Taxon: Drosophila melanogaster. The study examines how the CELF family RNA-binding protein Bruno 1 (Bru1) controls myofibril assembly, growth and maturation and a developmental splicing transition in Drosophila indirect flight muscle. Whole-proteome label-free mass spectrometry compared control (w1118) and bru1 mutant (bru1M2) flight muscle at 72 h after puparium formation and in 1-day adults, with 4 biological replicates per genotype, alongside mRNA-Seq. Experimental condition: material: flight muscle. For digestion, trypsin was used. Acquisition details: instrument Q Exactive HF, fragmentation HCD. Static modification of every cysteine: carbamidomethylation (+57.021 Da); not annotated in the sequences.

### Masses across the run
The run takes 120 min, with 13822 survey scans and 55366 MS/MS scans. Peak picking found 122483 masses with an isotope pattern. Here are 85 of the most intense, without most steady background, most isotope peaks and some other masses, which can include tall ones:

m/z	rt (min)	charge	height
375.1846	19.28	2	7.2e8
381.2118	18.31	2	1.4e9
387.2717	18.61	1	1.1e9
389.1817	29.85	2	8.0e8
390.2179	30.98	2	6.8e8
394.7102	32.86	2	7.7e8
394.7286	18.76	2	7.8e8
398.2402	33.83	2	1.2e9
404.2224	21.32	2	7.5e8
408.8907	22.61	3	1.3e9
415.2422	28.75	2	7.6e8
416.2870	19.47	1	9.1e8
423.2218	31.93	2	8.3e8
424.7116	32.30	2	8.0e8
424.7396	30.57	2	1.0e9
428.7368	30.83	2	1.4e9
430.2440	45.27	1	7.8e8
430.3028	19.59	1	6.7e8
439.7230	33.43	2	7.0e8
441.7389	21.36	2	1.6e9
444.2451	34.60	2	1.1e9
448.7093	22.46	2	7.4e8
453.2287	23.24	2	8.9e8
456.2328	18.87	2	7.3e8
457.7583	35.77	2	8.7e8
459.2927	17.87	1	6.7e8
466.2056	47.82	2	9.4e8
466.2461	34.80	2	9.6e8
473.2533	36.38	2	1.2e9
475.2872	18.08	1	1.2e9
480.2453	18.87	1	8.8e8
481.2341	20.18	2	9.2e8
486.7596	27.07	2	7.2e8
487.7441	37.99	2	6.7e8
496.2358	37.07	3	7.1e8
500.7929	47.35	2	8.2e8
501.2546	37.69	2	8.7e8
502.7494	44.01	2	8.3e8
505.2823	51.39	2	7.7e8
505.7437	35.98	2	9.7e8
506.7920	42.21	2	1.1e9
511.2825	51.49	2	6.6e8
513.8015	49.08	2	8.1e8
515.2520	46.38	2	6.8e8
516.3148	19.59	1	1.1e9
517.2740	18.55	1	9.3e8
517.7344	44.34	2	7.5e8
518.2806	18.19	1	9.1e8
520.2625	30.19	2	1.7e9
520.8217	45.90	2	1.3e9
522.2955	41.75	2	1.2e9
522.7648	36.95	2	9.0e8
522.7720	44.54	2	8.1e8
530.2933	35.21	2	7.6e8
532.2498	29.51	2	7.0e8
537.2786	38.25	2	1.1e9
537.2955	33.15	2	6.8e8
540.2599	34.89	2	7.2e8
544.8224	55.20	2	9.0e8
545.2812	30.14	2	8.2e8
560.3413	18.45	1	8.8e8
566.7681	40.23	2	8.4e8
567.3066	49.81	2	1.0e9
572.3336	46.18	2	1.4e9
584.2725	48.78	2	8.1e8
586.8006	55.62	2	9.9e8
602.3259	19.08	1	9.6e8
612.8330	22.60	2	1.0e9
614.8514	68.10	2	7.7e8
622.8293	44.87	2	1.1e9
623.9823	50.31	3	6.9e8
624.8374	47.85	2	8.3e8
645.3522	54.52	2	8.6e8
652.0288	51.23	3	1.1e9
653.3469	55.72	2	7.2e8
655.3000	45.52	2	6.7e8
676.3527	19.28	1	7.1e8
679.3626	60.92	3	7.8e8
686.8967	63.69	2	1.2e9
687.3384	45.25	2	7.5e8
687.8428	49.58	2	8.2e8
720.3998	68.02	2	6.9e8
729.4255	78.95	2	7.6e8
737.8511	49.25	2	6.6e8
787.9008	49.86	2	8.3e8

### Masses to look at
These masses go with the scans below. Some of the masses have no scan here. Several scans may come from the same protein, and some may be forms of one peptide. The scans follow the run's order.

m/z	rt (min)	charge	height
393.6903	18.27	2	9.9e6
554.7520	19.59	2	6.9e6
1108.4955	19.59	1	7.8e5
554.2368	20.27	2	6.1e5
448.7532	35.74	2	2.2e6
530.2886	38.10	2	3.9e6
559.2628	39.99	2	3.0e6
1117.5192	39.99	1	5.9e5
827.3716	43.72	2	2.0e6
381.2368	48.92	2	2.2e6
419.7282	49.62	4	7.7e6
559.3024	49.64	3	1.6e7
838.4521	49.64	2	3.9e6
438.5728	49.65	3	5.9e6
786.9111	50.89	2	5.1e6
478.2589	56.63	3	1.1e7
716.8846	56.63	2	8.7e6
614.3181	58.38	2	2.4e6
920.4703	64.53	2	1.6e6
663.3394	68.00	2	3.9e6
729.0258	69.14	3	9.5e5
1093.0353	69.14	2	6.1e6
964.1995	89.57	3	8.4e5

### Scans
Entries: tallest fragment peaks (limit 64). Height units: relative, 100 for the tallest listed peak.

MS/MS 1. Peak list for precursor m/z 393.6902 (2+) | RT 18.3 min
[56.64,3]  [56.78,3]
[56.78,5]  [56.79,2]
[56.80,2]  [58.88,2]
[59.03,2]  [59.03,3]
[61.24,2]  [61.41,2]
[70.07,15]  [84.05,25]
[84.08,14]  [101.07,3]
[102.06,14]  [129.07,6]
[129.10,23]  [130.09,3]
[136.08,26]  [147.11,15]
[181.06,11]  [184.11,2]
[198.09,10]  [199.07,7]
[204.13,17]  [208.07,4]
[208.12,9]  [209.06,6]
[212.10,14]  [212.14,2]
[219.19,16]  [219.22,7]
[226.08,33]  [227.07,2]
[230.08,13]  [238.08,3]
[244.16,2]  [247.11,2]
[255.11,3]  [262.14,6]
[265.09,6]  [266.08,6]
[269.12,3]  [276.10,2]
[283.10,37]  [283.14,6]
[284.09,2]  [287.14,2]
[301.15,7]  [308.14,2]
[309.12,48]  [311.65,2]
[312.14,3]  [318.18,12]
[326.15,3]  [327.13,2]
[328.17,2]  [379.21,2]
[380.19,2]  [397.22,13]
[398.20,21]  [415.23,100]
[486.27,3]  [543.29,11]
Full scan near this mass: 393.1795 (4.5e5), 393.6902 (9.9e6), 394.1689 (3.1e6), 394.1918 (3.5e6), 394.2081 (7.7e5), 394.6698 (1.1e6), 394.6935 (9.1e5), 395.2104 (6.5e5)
Assignment: ENGAPNGK - secure, 99%
Annotation:
m/z 147.11: y1 +K
m/z 204.13: y2 +G
m/z 318.18: y3 +N
m/z 415.23: y4 +P
m/z 208.12: y4++
m/z 486.27: y5 +A
m/z 543.29: y6 +G
m/z 129.10: y1-H2O
m/z 130.09: y1-NH3
m/z 301.15: y3-NH3
m/z 397.22: y4-H2O
m/z 398.20: y4-NH3
m/z 226.08: b2-H2O
m/z 227.07: b2-NH3
m/z 283.10: b3-H2O
m/z 284.09: b3-NH3
m/z 102.06: a1
m/z 101.07: internal GA-CO
m/z 129.07: internal GA
m/z 184.11: internal PN-CO
m/z 212.10: internal PN
m/z 269.12: internal PNG
m/z 283.14: internal APN
m/z 70.07: immonium P
m/z 84.05: immonium E-H2O
m/z 84.08: immonium K-NH3

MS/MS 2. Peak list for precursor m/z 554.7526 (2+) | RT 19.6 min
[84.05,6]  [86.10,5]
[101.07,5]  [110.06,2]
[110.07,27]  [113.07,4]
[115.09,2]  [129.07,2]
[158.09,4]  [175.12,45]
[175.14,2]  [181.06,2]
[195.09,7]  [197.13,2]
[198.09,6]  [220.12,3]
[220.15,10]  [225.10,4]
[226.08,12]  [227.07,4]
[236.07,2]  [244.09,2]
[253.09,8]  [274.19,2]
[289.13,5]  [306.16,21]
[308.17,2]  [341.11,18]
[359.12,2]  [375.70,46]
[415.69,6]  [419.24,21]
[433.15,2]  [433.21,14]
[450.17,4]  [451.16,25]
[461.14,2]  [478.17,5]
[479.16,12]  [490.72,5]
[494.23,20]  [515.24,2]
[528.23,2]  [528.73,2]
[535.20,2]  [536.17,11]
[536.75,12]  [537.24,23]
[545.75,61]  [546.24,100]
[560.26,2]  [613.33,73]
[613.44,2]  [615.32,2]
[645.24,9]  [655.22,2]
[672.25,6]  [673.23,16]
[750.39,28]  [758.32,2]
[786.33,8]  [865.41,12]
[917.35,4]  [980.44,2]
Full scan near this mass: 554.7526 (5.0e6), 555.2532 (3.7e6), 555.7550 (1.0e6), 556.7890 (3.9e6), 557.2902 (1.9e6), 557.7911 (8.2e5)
Assignment: QDDHGHIMR - secure, 99%
Annotation:
m/z 175.12: y1 +R
m/z 306.16: y2 +M
m/z 419.24: y3 +I
m/z 613.33: y5 +GH
m/z 750.39: y6 +H
m/z 375.70: y6++
m/z 865.41: y7 +D
m/z 433.21: y7++
m/z 980.44: y8 +D
m/z 490.72: y8++
m/z 244.09: b2 +QD
m/z 359.12: b3 +D
m/z 158.09: y1-NH3
m/z 289.13: y2-NH3
m/z 226.08: b2-H2O
m/z 227.07: b2-NH3
m/z 341.11: b3-H2O
m/z 478.17: b4-H2O
m/z 479.16: b4-NH3
m/z 535.20: b5-H2O
m/z 536.17: b5-NH3
m/z 672.25: b6-H2O
m/z 673.23: b6-NH3
m/z 786.33: b7-NH3
m/z 917.35: b8-NH3
m/z 101.07: a1
m/z 545.75: prec-H2O++
m/z 546.24: prec-NH3++
m/z 195.09: internal HG
m/z 225.10: internal DH-CO
m/z 253.09: internal DH
m/z 308.17: internal GHI
m/z 84.05: immonium Q-NH3
m/z 86.10: immonium L/I
m/z 110.07: immonium H

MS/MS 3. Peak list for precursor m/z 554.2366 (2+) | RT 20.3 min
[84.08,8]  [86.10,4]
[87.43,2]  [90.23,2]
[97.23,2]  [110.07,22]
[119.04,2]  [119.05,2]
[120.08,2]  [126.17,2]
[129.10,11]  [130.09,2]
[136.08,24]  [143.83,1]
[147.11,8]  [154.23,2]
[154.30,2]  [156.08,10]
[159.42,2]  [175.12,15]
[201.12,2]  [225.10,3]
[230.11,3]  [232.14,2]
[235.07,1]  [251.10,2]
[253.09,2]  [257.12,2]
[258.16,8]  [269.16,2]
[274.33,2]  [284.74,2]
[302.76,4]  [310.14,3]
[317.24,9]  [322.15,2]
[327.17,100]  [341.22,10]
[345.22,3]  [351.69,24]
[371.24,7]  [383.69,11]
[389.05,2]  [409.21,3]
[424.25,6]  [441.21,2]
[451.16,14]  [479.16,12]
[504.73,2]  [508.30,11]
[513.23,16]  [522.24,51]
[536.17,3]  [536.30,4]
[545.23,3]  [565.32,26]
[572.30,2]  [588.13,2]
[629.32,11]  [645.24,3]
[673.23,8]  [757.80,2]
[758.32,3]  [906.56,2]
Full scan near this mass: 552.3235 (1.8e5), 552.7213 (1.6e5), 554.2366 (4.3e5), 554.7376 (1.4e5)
Assignment: (pyro)-QDDHGHIM(ox)R - secure, 99%
Annotation:
m/z 175.12: y1 +R
m/z 322.15: y2 +M(ox)
m/z 572.30: y4 +HI
m/z 629.32: y5 +G
m/z 383.69: y6++ +H
m/z 441.21: y7++ +D
m/z 479.16: b4
m/z 536.17: b5 +G
m/z 673.23: b6 +H
m/z 258.16: y2-CH4SO
m/z 371.24: y3-CH4SO
m/z 508.30: y4-CH4SO
m/z 565.32: y5-CH4SO
m/z 351.69: y6-CH4SO++
m/z 409.21: y7-CH4SO++
m/z 451.16: a4
m/z 645.24: a6
m/z 522.24: prec-CH4SO++
m/z 545.23: prec-H2O++
m/z 86.10: immonium L/I
m/z 110.07: immonium H

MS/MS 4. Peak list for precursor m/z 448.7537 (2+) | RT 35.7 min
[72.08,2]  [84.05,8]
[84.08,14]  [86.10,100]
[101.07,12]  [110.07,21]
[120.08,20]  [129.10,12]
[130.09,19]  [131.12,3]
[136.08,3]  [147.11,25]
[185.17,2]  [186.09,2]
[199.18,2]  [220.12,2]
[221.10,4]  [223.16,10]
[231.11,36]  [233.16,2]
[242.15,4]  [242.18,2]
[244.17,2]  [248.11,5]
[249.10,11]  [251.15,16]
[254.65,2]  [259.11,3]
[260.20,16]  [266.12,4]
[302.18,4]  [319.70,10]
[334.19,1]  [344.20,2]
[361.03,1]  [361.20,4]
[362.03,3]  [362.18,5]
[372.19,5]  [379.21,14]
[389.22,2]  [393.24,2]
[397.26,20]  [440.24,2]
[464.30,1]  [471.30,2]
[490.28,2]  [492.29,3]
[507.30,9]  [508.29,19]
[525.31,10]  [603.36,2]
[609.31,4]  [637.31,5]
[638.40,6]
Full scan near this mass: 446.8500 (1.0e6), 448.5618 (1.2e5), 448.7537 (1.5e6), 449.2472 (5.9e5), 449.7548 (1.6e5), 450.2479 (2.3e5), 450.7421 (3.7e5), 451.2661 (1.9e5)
Assignment: NGLSQHIK - outside chance, 30%; or NGSLQHIK - outside chance, 15%
Annotation for the first candidate:
m/z 147.11: y1 +K
m/z 260.20: y2 +I
m/z 397.26: y3 +H
m/z 525.31: y4 +Q
m/z 372.19: b4
m/z 637.31: b6 +QH
m/z 129.10: y1-H2O
m/z 130.09: y1-NH3
m/z 242.18: y2-H2O
m/z 507.30: y4-H2O
m/z 508.29: y4-NH3
m/z 254.65: y4-NH3++
m/z 609.31: a6
m/z 440.24: prec-NH3++
m/z 223.16: internal HI-CO
m/z 251.15: internal HI
m/z 266.12: internal QH
m/z 379.21: internal QHI
m/z 84.05: immonium Q-NH3
m/z 84.08: immonium K-NH3
m/z 86.10: immonium L/I
m/z 101.07: immonium Q
m/z 110.07: immonium H

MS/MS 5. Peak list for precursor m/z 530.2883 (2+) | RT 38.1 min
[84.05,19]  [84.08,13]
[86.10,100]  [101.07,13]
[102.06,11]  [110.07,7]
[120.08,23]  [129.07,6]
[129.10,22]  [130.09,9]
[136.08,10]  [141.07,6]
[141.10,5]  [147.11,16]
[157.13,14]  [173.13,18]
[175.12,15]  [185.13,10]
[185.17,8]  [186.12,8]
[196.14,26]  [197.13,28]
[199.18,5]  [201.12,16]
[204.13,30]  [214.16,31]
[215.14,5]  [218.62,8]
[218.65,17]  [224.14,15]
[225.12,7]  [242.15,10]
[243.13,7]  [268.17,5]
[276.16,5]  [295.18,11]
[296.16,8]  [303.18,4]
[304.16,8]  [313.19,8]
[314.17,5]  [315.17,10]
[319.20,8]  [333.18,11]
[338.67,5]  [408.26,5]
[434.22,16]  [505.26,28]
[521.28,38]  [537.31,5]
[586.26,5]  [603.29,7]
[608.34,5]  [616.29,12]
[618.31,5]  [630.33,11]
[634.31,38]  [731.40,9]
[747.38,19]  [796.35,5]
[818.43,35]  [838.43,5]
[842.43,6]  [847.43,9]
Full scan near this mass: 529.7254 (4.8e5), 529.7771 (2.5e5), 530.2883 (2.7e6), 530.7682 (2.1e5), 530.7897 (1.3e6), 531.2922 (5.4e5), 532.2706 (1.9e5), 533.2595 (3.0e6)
Assignment: QLALEATEGK - secure, 99%
Annotation:
m/z 147.11: y1 +K
m/z 204.13: y2 +G
m/z 333.18: y3 +E
m/z 434.22: y4 +T
m/z 505.26: y5 +A
m/z 634.31: y6 +E
m/z 747.38: y7 +L
m/z 818.43: y8 +A
m/z 242.15: b2 +QL
m/z 313.19: b3 +A
m/z 129.10: y1-H2O
m/z 130.09: y1-NH3
m/z 186.12: y2-H2O
m/z 315.17: y3-H2O
m/z 616.29: y6-H2O
m/z 224.14: b2-H2O
m/z 225.12: b2-NH3
m/z 295.18: b3-H2O
m/z 296.16: b3-NH3
m/z 408.26: b4-H2O
m/z 537.31: b5-H2O
m/z 608.34: b6-H2O
m/z 838.43: b8-H2O
m/z 101.07: a1
m/z 214.16: a2
m/z 521.28: prec-H2O++
m/z 157.13: internal LA-CO
m/z 185.13: internal LA
m/z 215.14: internal LE-CO
m/z 243.13: internal LE
m/z 314.17: internal ALE
m/z 84.05: immonium E-H2O
m/z 84.08: immonium K-NH3
m/z 86.10: immonium L/I
m/z 102.06: immonium E

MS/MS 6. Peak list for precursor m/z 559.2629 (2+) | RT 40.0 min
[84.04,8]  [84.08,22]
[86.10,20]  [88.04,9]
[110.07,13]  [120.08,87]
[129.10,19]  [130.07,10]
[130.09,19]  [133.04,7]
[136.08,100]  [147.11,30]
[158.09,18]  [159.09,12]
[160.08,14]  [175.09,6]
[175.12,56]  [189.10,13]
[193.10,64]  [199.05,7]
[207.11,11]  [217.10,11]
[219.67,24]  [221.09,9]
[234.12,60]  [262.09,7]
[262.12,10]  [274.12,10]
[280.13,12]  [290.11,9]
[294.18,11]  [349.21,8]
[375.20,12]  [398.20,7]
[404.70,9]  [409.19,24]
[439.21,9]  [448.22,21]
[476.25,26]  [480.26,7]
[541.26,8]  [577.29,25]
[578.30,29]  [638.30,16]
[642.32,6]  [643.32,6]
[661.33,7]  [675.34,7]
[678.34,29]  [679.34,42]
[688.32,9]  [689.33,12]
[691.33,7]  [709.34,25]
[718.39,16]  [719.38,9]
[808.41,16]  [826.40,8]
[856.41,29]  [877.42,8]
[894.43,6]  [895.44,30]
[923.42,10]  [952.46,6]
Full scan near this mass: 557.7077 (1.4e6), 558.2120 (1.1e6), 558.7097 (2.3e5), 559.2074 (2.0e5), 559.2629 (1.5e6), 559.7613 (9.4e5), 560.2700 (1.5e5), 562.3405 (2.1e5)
Assignment: NFFASSDTTK - secure, 99%
Annotation:
m/z 147.11: y1 +K
m/z 349.21: y3 +TT
m/z 638.30: y6 +SSD
m/z 709.34: y7 +A
m/z 856.41: y8 +F
m/z 262.12: b2 +NF
m/z 409.19: b3 +F
m/z 129.10: y1-H2O
m/z 130.09: y1-NH3
m/z 691.33: y7-H2O
m/z 234.12: a2
m/z 84.08: immonium K-NH3
m/z 88.04: immonium D
m/z 120.08: immonium F

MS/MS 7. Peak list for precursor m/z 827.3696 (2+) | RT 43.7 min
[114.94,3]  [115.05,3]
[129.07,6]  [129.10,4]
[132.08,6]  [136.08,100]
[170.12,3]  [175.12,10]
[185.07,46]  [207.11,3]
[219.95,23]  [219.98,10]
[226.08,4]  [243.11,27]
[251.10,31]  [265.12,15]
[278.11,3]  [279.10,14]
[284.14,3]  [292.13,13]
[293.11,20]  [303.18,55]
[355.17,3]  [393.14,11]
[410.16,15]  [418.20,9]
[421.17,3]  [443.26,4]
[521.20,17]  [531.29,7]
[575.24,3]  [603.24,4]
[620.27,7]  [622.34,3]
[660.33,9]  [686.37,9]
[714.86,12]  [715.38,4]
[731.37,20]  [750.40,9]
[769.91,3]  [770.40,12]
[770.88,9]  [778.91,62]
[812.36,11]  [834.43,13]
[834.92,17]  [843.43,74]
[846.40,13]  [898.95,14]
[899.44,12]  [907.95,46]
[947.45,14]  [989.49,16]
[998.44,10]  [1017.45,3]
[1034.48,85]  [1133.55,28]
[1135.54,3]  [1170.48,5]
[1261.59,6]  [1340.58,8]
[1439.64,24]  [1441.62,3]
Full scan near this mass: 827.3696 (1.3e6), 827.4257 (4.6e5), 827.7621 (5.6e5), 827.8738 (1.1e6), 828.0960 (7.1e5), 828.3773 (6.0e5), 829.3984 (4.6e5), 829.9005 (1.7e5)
Assignment: DYNQVSTDAEIDQR - secure, 99%
Annotation:
m/z 175.12: y1 +R
m/z 303.18: y2 +Q
m/z 418.20: y3 +D
m/z 531.29: y4 +I
m/z 660.33: y5 +E
m/z 731.37: y6 +A
m/z 846.40: y7 +D
m/z 947.45: y8 +T
m/z 1034.48: y9 +S
m/z 1133.55: y10 +V
m/z 279.10: b2 +DY
m/z 393.14: b3 +N
m/z 521.20: b4 +Q
m/z 620.27: b5 +V
m/z 1017.45: y9-NH3
m/z 603.24: b5-NH3
m/z 251.10: a2
m/z 243.11: internal NQ
m/z 278.11: internal YN
m/z 136.08: immonium Y

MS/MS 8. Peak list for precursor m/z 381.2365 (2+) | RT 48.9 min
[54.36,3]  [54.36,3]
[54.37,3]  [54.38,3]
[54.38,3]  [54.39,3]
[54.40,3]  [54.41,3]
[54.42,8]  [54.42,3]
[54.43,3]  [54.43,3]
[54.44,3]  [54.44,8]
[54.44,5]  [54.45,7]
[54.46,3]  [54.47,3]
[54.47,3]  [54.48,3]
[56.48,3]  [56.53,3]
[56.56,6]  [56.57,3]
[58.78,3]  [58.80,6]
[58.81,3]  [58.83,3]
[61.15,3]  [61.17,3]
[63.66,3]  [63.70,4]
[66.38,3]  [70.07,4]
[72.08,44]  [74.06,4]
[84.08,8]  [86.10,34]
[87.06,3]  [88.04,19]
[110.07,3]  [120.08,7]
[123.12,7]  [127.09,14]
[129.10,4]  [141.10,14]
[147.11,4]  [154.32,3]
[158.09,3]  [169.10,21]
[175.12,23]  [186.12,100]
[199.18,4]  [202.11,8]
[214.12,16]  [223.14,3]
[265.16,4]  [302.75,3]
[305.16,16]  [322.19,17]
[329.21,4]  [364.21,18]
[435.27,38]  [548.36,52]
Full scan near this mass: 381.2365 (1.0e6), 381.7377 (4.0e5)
Assignment: GGVILFR - probable, 90%
Annotation:
m/z 175.12: y1 +R
m/z 322.19: y2 +F
m/z 435.27: y3 +L
m/z 548.36: y4 +I
m/z 214.12: b3 +GGV
m/z 158.09: y1-NH3
m/z 305.16: y2-NH3
m/z 87.06: a2
m/z 186.12: a3
m/z 72.08: immonium V
m/z 86.10: immonium L/I
m/z 120.08: immonium F

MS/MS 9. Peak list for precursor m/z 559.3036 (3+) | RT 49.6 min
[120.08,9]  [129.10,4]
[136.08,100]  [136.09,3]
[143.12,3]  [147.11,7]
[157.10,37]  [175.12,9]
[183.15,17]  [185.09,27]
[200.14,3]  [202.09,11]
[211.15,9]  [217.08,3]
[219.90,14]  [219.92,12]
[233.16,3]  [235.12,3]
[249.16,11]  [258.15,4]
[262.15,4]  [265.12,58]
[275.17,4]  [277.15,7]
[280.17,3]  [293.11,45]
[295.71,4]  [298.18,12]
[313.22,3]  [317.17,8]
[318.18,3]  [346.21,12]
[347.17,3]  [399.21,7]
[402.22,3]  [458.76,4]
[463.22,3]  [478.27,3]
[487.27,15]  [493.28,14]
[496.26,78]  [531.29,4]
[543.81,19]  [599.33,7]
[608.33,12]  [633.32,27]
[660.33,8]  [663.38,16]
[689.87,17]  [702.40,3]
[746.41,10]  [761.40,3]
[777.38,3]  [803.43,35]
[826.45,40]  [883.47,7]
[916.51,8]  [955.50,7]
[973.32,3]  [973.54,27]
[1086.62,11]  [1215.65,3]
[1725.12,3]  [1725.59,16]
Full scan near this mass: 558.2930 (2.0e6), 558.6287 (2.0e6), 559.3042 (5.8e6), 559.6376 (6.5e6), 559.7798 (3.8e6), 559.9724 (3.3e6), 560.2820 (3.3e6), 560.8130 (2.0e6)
Assignment: SPIYELGLGLHPHSR - secure, 99%
Annotation:
m/z 175.12: y1 +R
m/z 262.15: y2 +S
m/z 399.21: y3 +H
m/z 496.26: y4 +P
m/z 633.32: y5 +H
m/z 317.17: y5++
m/z 746.41: y6 +L
m/z 803.43: y7 +G
m/z 402.22: y7++
m/z 916.51: y8 +L
m/z 458.76: y8++
m/z 973.54: y9 +G
m/z 487.27: y9++
m/z 1086.62: y10 +L
m/z 543.81: y10++
m/z 608.33: y11++ +E
m/z 689.87: y12++ +Y
m/z 185.09: b2 +SP
m/z 298.18: b3 +I
m/z 478.27: y9-H2O++
m/z 599.33: y11-H2O++
m/z 280.17: b3-H2O
m/z 157.10: a2
m/z 183.15: internal PI-CO
m/z 211.15: internal PI
m/z 235.12: internal HP
m/z 249.16: internal IY-CO
m/z 265.12: internal YE-CO
m/z 277.15: internal IY
m/z 293.11: internal YE
m/z 463.22: internal YELG
m/z 136.08: immonium Y

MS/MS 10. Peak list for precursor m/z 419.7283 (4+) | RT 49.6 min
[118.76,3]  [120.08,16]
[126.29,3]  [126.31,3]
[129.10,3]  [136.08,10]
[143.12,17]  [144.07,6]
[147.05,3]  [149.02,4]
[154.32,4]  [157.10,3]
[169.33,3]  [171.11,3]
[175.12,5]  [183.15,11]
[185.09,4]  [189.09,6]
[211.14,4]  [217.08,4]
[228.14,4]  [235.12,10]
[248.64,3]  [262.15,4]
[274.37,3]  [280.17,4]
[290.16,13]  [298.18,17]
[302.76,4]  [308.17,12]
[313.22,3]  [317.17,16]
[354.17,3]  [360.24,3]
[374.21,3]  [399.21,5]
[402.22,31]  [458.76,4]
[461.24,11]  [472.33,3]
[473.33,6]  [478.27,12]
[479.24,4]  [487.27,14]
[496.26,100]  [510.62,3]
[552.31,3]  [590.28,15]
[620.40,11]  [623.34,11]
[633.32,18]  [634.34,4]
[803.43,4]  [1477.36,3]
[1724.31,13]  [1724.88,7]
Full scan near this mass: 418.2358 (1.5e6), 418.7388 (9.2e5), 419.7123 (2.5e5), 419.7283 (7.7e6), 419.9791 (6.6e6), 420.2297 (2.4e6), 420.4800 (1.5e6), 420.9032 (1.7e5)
Same neutral mass as scan 9, at another charge and at about the same time. Shared peaks include scan 9's y3, y4, y5, y5++, y7, y7++, y8++ and y9++.
Assignment: SPIYELGLGLHPHSR - secure, 99%
Annotation:
m/z 175.12: y1 +R
m/z 262.15: y2 +S
m/z 399.21: y3 +H
m/z 496.26: y4 +P
m/z 248.64: y4++
m/z 633.32: y5 +H
m/z 317.17: y5++
m/z 803.43: y7 +GL
m/z 402.22: y7++
m/z 458.76: y8++ +L
m/z 487.27: y9++ +G
m/z 185.09: b2 +SP
m/z 298.18: b3 +I
m/z 461.24: b4 +Y
m/z 590.28: b5 +E
m/z 479.24: y4-NH3
m/z 280.17: b3-H2O
m/z 157.10: a2
m/z 143.12: internal LG-CO
m/z 171.11: internal LG
m/z 183.15: internal PI-CO
m/z 211.14: internal PI
m/z 228.14: internal GLG
m/z 235.12: internal HP
m/z 136.08: immonium Y

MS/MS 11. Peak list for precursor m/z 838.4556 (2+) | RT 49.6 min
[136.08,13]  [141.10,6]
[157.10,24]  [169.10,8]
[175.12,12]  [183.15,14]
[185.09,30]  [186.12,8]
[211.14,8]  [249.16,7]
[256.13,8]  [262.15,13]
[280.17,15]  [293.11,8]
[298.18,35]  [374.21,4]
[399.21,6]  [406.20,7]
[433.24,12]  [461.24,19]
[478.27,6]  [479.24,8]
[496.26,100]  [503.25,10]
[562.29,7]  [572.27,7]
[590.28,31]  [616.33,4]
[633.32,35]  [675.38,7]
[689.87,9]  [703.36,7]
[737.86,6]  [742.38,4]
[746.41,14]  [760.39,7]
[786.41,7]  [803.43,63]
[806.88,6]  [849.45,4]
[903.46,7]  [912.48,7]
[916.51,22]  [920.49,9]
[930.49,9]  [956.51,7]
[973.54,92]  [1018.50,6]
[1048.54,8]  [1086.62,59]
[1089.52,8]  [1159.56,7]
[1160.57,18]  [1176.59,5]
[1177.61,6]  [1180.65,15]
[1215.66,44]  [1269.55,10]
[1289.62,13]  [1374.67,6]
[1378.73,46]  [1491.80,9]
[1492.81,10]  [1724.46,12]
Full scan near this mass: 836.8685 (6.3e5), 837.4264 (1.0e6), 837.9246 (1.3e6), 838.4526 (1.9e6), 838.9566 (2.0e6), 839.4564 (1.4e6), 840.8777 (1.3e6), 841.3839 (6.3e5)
Same neutral mass as scan 9, in a different charge state and at about the same time. Shared peaks include that scan's y4, y5, y6, y7, y8, y9, y10 and y12++.
Assignment: SPIYELGLGLHPHSR - probable, 90%
Annotation:
m/z 175.12: y1 +R
m/z 262.15: y2 +S
m/z 399.21: y3 +H
m/z 496.26: y4 +P
m/z 633.32: y5 +H
m/z 746.41: y6 +L
m/z 803.43: y7 +G
m/z 916.51: y8 +L
m/z 973.54: y9 +G
m/z 1086.62: y10 +L
m/z 1215.66: y11 +E
m/z 1378.73: y12 +Y
m/z 689.87: y12++
m/z 1491.80: y13 +I
m/z 185.09: b2 +SP
m/z 298.18: b3 +I
m/z 461.24: b4 +Y
m/z 590.28: b5 +E
m/z 703.36: b6 +L
m/z 760.39: b7 +G
m/z 930.49: b9 +LG
m/z 1180.65: b11 +LH
m/z 479.24: y4-NH3
m/z 956.51: y9-NH3
m/z 478.27: y9-H2O++
m/z 280.17: b3-H2O
m/z 572.27: b5-H2O
m/z 742.38: b7-H2O
m/z 912.48: b9-H2O
m/z 157.10: a2
m/z 433.24: a4
m/z 562.29: a5
m/z 675.38: a6
m/z 183.15: internal PI-CO
m/z 211.14: internal PI
m/z 293.11: internal YE
m/z 374.21: internal PIY
m/z 406.20: internal IYE
m/z 503.25: internal PIYE
m/z 616.33: internal PIYEL
m/z 136.08: immonium Y
m/z 1492.81: y13 13C

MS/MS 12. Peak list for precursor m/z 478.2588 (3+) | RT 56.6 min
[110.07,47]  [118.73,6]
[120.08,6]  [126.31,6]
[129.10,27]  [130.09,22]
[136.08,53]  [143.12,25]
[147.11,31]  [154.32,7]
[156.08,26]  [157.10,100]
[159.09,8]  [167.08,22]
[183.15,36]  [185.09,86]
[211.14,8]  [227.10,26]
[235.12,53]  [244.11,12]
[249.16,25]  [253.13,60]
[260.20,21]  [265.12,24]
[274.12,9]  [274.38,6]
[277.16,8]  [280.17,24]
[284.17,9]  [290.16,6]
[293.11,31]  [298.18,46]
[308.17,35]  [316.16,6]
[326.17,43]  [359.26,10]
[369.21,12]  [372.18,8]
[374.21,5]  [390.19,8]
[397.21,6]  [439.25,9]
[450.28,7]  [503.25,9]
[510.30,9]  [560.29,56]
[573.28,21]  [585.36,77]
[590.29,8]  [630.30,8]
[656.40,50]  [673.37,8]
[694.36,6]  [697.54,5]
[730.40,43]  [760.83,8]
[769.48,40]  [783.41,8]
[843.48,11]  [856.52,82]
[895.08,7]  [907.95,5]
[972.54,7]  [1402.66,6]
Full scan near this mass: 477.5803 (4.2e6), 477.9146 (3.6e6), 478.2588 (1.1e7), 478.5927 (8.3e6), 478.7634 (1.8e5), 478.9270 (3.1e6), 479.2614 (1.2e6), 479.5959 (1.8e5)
Against scan 10, the neutral mass is about 243.13 Da lighter. Recurring here: that scan's b2 and b3. Moved by the same mass: scan 10's y3 to 156.08 (y1 here), y4 to 253.13 (y2 here), y5 to 390.19 (y3 here), y7 to 560.29 (y5 here).
Assignment: SPIYELGLGLHPH - secure, 99%
Annotation:
m/z 156.08: y1 +H
m/z 253.13: y2 +P
m/z 390.19: y3 +H
m/z 560.29: y5 +GL
m/z 730.40: y7 +GL
m/z 843.48: y8 +L
m/z 972.54: y9 +E
m/z 185.09: b2 +SP
m/z 298.18: b3 +I
m/z 235.12: y2-H2O
m/z 372.18: y3-H2O
m/z 167.08: b2-H2O
m/z 280.17: b3-H2O
m/z 157.10: a2
m/z 183.15: internal PI-CO
m/z 211.14: internal PI
m/z 249.16: internal IY-CO
m/z 265.12: internal YE-CO
m/z 277.16: internal IY
m/z 293.11: internal YE
m/z 308.17: internal GLH
m/z 374.21: internal PIY
m/z 110.07: immonium H
m/z 136.08: immonium Y

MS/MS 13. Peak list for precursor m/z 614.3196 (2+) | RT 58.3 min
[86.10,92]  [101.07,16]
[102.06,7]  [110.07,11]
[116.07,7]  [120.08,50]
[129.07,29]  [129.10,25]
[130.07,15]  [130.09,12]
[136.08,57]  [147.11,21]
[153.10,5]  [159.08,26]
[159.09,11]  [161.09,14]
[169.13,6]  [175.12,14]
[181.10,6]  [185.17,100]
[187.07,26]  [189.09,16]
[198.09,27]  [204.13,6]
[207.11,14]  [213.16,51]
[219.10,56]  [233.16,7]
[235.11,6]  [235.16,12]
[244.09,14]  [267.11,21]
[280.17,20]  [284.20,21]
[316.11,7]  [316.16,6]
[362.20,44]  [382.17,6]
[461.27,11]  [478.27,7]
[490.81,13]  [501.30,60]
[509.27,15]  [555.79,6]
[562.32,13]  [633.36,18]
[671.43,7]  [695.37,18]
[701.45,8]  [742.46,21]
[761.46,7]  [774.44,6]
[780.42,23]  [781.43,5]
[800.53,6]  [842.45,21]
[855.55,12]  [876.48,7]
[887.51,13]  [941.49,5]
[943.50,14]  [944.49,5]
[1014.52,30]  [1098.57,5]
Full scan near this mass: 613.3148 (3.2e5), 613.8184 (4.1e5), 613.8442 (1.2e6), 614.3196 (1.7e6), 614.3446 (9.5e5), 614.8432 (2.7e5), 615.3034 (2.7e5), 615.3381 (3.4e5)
Assignment: TSYDFIPSIGK - secure, 99%
Annotation:
m/z 147.11: y1 +K
m/z 204.13: y2 +G
m/z 501.30: y5 +PSI
m/z 761.46: y7 +FI
m/z 876.48: y8 +D
m/z 189.09: b2 +TS
m/z 129.10: y1-H2O
m/z 130.09: y1-NH3
m/z 161.09: a2
m/z 86.10: immonium L/I
m/z 120.08: immonium F
m/z 136.08: immonium Y
Likely interfering peptide: VIAYFATVGASK, charge 2, m/z 613.84; its peaks: b2 213.16, b3 284.20, y4 362.20, y5 461.27, y6 562.32, y7 633.36, y10 1014.52

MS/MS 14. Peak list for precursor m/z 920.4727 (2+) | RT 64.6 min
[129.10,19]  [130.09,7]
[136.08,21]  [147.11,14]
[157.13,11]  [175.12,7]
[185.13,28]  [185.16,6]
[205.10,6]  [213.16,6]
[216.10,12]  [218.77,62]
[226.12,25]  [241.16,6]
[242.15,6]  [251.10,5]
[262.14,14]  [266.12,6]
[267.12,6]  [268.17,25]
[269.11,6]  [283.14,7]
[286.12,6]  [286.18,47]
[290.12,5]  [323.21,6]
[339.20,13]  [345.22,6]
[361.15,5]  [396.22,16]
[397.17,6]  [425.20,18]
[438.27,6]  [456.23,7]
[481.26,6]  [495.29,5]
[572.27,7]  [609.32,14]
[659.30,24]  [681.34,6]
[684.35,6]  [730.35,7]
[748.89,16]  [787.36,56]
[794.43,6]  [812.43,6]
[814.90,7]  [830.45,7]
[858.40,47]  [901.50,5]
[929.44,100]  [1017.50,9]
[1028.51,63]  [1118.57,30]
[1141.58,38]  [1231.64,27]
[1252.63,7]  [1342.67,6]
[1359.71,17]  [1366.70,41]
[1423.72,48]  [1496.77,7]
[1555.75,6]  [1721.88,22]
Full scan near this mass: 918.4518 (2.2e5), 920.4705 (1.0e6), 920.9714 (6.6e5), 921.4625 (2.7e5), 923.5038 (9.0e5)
Assignment: LATMGPQLVAAGASFYDK - secure, 99%
Annotation:
m/z 147.11: y1 +K
m/z 262.14: y2 +D
m/z 425.20: y3 +Y
m/z 572.27: y4 +F
m/z 659.30: y5 +S
m/z 730.35: y6 +A
m/z 787.36: y7 +G
m/z 858.40: y8 +A
m/z 929.44: y9 +A
m/z 1028.51: y10 +V
m/z 1141.58: y11 +L
m/z 1366.70: y13 +PQ
m/z 1423.72: y14 +G
m/z 185.13: b2 +LA
m/z 286.18: b3 +T
m/z 812.43: b8
m/z 129.10: y1-H2O
m/z 130.09: y1-NH3
m/z 1252.63: y12-NH3
m/z 268.17: b3-H2O
m/z 456.23: b5-H2O
m/z 681.34: b7-H2O
m/z 794.43: b8-H2O
m/z 157.13: a2
m/z 185.16: internal LV-CO
m/z 213.16: internal LV
m/z 216.10: internal GAS
m/z 226.12: internal PQ
m/z 242.15: internal QL
m/z 283.14: internal GPQ
m/z 286.12: internal MGP
m/z 290.12: internal TMG
m/z 339.20: internal PQL
m/z 361.15: internal ATMG
m/z 396.22: internal GPQL
m/z 438.27: internal PQLV
m/z 136.08: immonium Y

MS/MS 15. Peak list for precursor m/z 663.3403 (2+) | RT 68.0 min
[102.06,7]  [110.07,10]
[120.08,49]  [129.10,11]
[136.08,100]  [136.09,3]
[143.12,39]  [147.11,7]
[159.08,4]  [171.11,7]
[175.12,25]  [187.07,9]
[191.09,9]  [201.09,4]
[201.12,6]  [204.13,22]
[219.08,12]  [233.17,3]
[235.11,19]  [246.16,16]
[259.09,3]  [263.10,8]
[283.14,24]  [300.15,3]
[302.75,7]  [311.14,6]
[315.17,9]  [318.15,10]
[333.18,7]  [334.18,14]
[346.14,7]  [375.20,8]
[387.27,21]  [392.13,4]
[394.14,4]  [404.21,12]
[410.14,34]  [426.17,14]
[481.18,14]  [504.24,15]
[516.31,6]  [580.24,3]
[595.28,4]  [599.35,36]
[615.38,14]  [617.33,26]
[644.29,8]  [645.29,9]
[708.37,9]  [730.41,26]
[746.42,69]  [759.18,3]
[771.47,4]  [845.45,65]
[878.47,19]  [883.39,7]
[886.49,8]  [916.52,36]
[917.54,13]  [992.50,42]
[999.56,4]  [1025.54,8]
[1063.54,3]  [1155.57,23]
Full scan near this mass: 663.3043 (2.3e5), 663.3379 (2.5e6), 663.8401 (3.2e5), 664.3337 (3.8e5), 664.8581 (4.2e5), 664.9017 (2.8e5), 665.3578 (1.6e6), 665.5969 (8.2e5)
Assignment: GIYFDILEEAR - secure, 99%
Annotation:
m/z 175.12: y1 +R
m/z 246.16: y2 +A
m/z 375.20: y3 +E
m/z 504.24: y4 +E
m/z 617.33: y5 +L
m/z 730.41: y6 +I
m/z 992.50: y8 +FD
m/z 1155.57: y9 +Y
m/z 171.11: b2 +GI
m/z 334.18: b3 +Y
m/z 143.12: a2
m/z 201.09: internal EA
m/z 235.11: internal FD-CO
m/z 259.09: internal EE
m/z 263.10: internal FD
m/z 283.14: internal YF-CO
m/z 311.14: internal YF
m/z 426.17: internal YFD
m/z 102.06: immonium E
m/z 120.08: immonium F
m/z 136.08: immonium Y

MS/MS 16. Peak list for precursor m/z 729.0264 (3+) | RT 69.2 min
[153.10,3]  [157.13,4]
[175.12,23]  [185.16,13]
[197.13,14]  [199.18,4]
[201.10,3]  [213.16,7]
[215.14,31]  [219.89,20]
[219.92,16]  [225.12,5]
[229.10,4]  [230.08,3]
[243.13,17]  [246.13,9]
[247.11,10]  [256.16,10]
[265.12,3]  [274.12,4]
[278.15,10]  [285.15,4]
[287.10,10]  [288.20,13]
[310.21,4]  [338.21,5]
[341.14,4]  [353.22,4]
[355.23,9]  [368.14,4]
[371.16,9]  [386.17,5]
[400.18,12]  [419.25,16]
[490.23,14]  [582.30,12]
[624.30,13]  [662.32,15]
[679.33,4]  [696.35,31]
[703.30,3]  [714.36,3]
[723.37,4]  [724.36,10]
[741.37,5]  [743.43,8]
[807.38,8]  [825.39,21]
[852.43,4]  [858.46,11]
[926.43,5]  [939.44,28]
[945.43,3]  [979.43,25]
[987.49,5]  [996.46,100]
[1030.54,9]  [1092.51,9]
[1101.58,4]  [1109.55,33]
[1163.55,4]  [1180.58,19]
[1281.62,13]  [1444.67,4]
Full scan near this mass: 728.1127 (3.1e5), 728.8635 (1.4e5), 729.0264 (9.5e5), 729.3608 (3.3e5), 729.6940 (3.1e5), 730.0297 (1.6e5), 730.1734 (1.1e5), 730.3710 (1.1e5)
Assignment: ELIGNDVYTALGNENYMIR - secure, 99%
Annotation:
m/z 175.12: y1 +R
m/z 288.20: y2 +I
m/z 419.25: y3 +M
m/z 582.30: y4 +Y
m/z 696.35: y5 +N
m/z 825.39: y6 +E
m/z 939.44: y7 +N
m/z 996.46: y8 +G
m/z 1109.55: y9 +L
m/z 1180.58: y10 +A
m/z 1281.62: y11 +T
m/z 1444.67: y12 +Y
m/z 243.13: b2 +EL
m/z 741.37: b7
m/z 679.33: y5-NH3
m/z 807.38: y6-H2O
m/z 979.43: y8-NH3
m/z 1092.51: y9-NH3
m/z 1163.55: y10-NH3
m/z 225.12: b2-H2O
m/z 338.21: b3-H2O
m/z 624.30: b6-H2O
m/z 723.37: b7-H2O
m/z 724.36: b7-NH3
m/z 987.49: b9-H2O
m/z 215.14: a2
m/z 247.11: internal YT-H2O
m/z 265.12: internal YT
m/z 285.15: internal IGN
m/z 287.10: internal GND
m/z 386.17: internal GNDV
m/z 400.18: internal IGND

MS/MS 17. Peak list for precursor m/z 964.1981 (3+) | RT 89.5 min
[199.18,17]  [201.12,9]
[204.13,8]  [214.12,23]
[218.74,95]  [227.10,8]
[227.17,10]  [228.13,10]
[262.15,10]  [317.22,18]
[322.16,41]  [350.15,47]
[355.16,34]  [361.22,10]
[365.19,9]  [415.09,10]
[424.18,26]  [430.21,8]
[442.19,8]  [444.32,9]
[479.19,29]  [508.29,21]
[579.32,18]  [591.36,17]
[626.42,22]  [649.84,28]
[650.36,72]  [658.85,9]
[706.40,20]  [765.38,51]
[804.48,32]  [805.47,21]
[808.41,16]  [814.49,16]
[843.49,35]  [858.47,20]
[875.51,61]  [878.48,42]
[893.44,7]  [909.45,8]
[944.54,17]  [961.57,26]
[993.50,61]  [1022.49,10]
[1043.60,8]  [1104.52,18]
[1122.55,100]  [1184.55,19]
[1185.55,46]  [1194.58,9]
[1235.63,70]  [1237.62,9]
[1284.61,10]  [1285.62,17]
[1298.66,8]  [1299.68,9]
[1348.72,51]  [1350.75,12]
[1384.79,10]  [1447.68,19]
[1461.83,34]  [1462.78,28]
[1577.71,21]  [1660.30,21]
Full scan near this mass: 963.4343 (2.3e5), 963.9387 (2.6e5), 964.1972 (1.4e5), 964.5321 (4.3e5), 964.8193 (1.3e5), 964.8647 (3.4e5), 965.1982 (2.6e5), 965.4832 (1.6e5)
Assignment: LNHLLNVAPEQSIILLEDIDAAFVSR - secure, 99%
Annotation:
m/z 262.15: y2 +SR
m/z 361.22: y3 +V
m/z 508.29: y4 +F
m/z 579.32: y5 +A
m/z 650.36: y6 +A
m/z 765.38: y7 +D
m/z 878.48: y8 +I
m/z 993.50: y9 +D
m/z 1122.55: y10 +E
m/z 1235.63: y11 +L
m/z 1348.72: y12 +L
m/z 228.13: b2 +LN
m/z 365.19: b3 +H
m/z 591.36: b5 +LL
m/z 804.48: b7 +NV
m/z 875.51: b8 +A
m/z 658.85: b12++
m/z 1104.52: y10-H2O
m/z 858.47: b8-NH3
m/z 1299.68: b12-NH3
m/z 649.84: b12-H2O++
m/z 706.40: b13-H2O++
m/z 199.18: internal LL-CO
m/z 201.12: internal SI
m/z 214.12: internal NV
m/z 227.10: internal PE
m/z 227.17: internal LL
m/z 355.16: internal PEQ
m/z 442.19: internal PEQS

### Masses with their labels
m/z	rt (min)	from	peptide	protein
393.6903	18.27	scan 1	ENGAPNGK	Hsp26
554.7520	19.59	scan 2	QDDHGHIMR	Hsp26
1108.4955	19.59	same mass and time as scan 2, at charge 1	QDDHGHIMR	Hsp26
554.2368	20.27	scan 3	(pyro)-QDDHGHIM(ox)R	Hsp26
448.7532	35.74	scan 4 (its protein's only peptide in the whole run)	NGLSQHIK (only a guess)	FI03638p (B6IDL4), if the peptide is right (rests on one peptide)
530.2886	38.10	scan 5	QLALEATEGK	Mitochondrial chaperone BCS1 (Q1EHJ2)
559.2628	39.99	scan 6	NFFASSDTTK	Mitochondrial chaperone BCS1 (Q1EHJ2)
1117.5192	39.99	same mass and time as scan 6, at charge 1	NFFASSDTTK	Mitochondrial chaperone BCS1 (Q1EHJ2)
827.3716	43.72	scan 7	DYNQVSTDAEIDQR	RH47216p (A1Z9W2)
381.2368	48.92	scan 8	GGVILFR	Mitochondrial chaperone BCS1 (Q1EHJ2)
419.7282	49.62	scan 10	SPIYELGLGLHPHSR	Hsp26
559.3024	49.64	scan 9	SPIYELGLGLHPHSR	Hsp26
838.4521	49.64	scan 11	SPIYELGLGLHPHSR	Hsp26
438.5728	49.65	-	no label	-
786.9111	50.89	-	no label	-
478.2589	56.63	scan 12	SPIYELGLGLHPH	Hsp26
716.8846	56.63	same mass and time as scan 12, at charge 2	SPIYELGLGLHPH	Hsp26
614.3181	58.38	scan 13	TSYDFIPSIGK	Mitochondrial chaperone BCS1 (Q1EHJ2)
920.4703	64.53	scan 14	LATMGPQLVAAGASFYDK	RH47216p (A1Z9W2)
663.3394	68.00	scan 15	GIYFDILEEAR	Mitochondrial chaperone BCS1 (Q1EHJ2)
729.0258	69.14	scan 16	ELIGNDVYTALGNENYMIR	RH47216p (A1Z9W2)
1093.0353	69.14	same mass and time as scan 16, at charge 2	ELIGNDVYTALGNENYMIR	RH47216p (A1Z9W2)
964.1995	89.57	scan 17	LNHLLNVAPEQSIILLEDIDAAFVSR	Mitochondrial chaperone BCS1 (Q1EHJ2)

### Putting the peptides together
- Scans 1, 2, 3, 9, 10, 11 and 12: 4 peptides of Heat shock protein 26 (Hsp26, P02517). These scans cover residues 18-32, 122-130 and 199-206 of its 208 residues.
- Scans 5, 6, 8, 13, 15 and 17: 6 peptides of Mitochondrial chaperone BCS1 (CG4908, Q1EHJ2). These scans cover residues 38-44, 94-104, 146-166, 267-292 and 368-377 of its 437 residues.
- Scans 7, 14 and 16: 3 peptides of RH47216p (CG10220, A1Z9W2). These scans cover residues 232-263 and 273-291 of its 320 residues.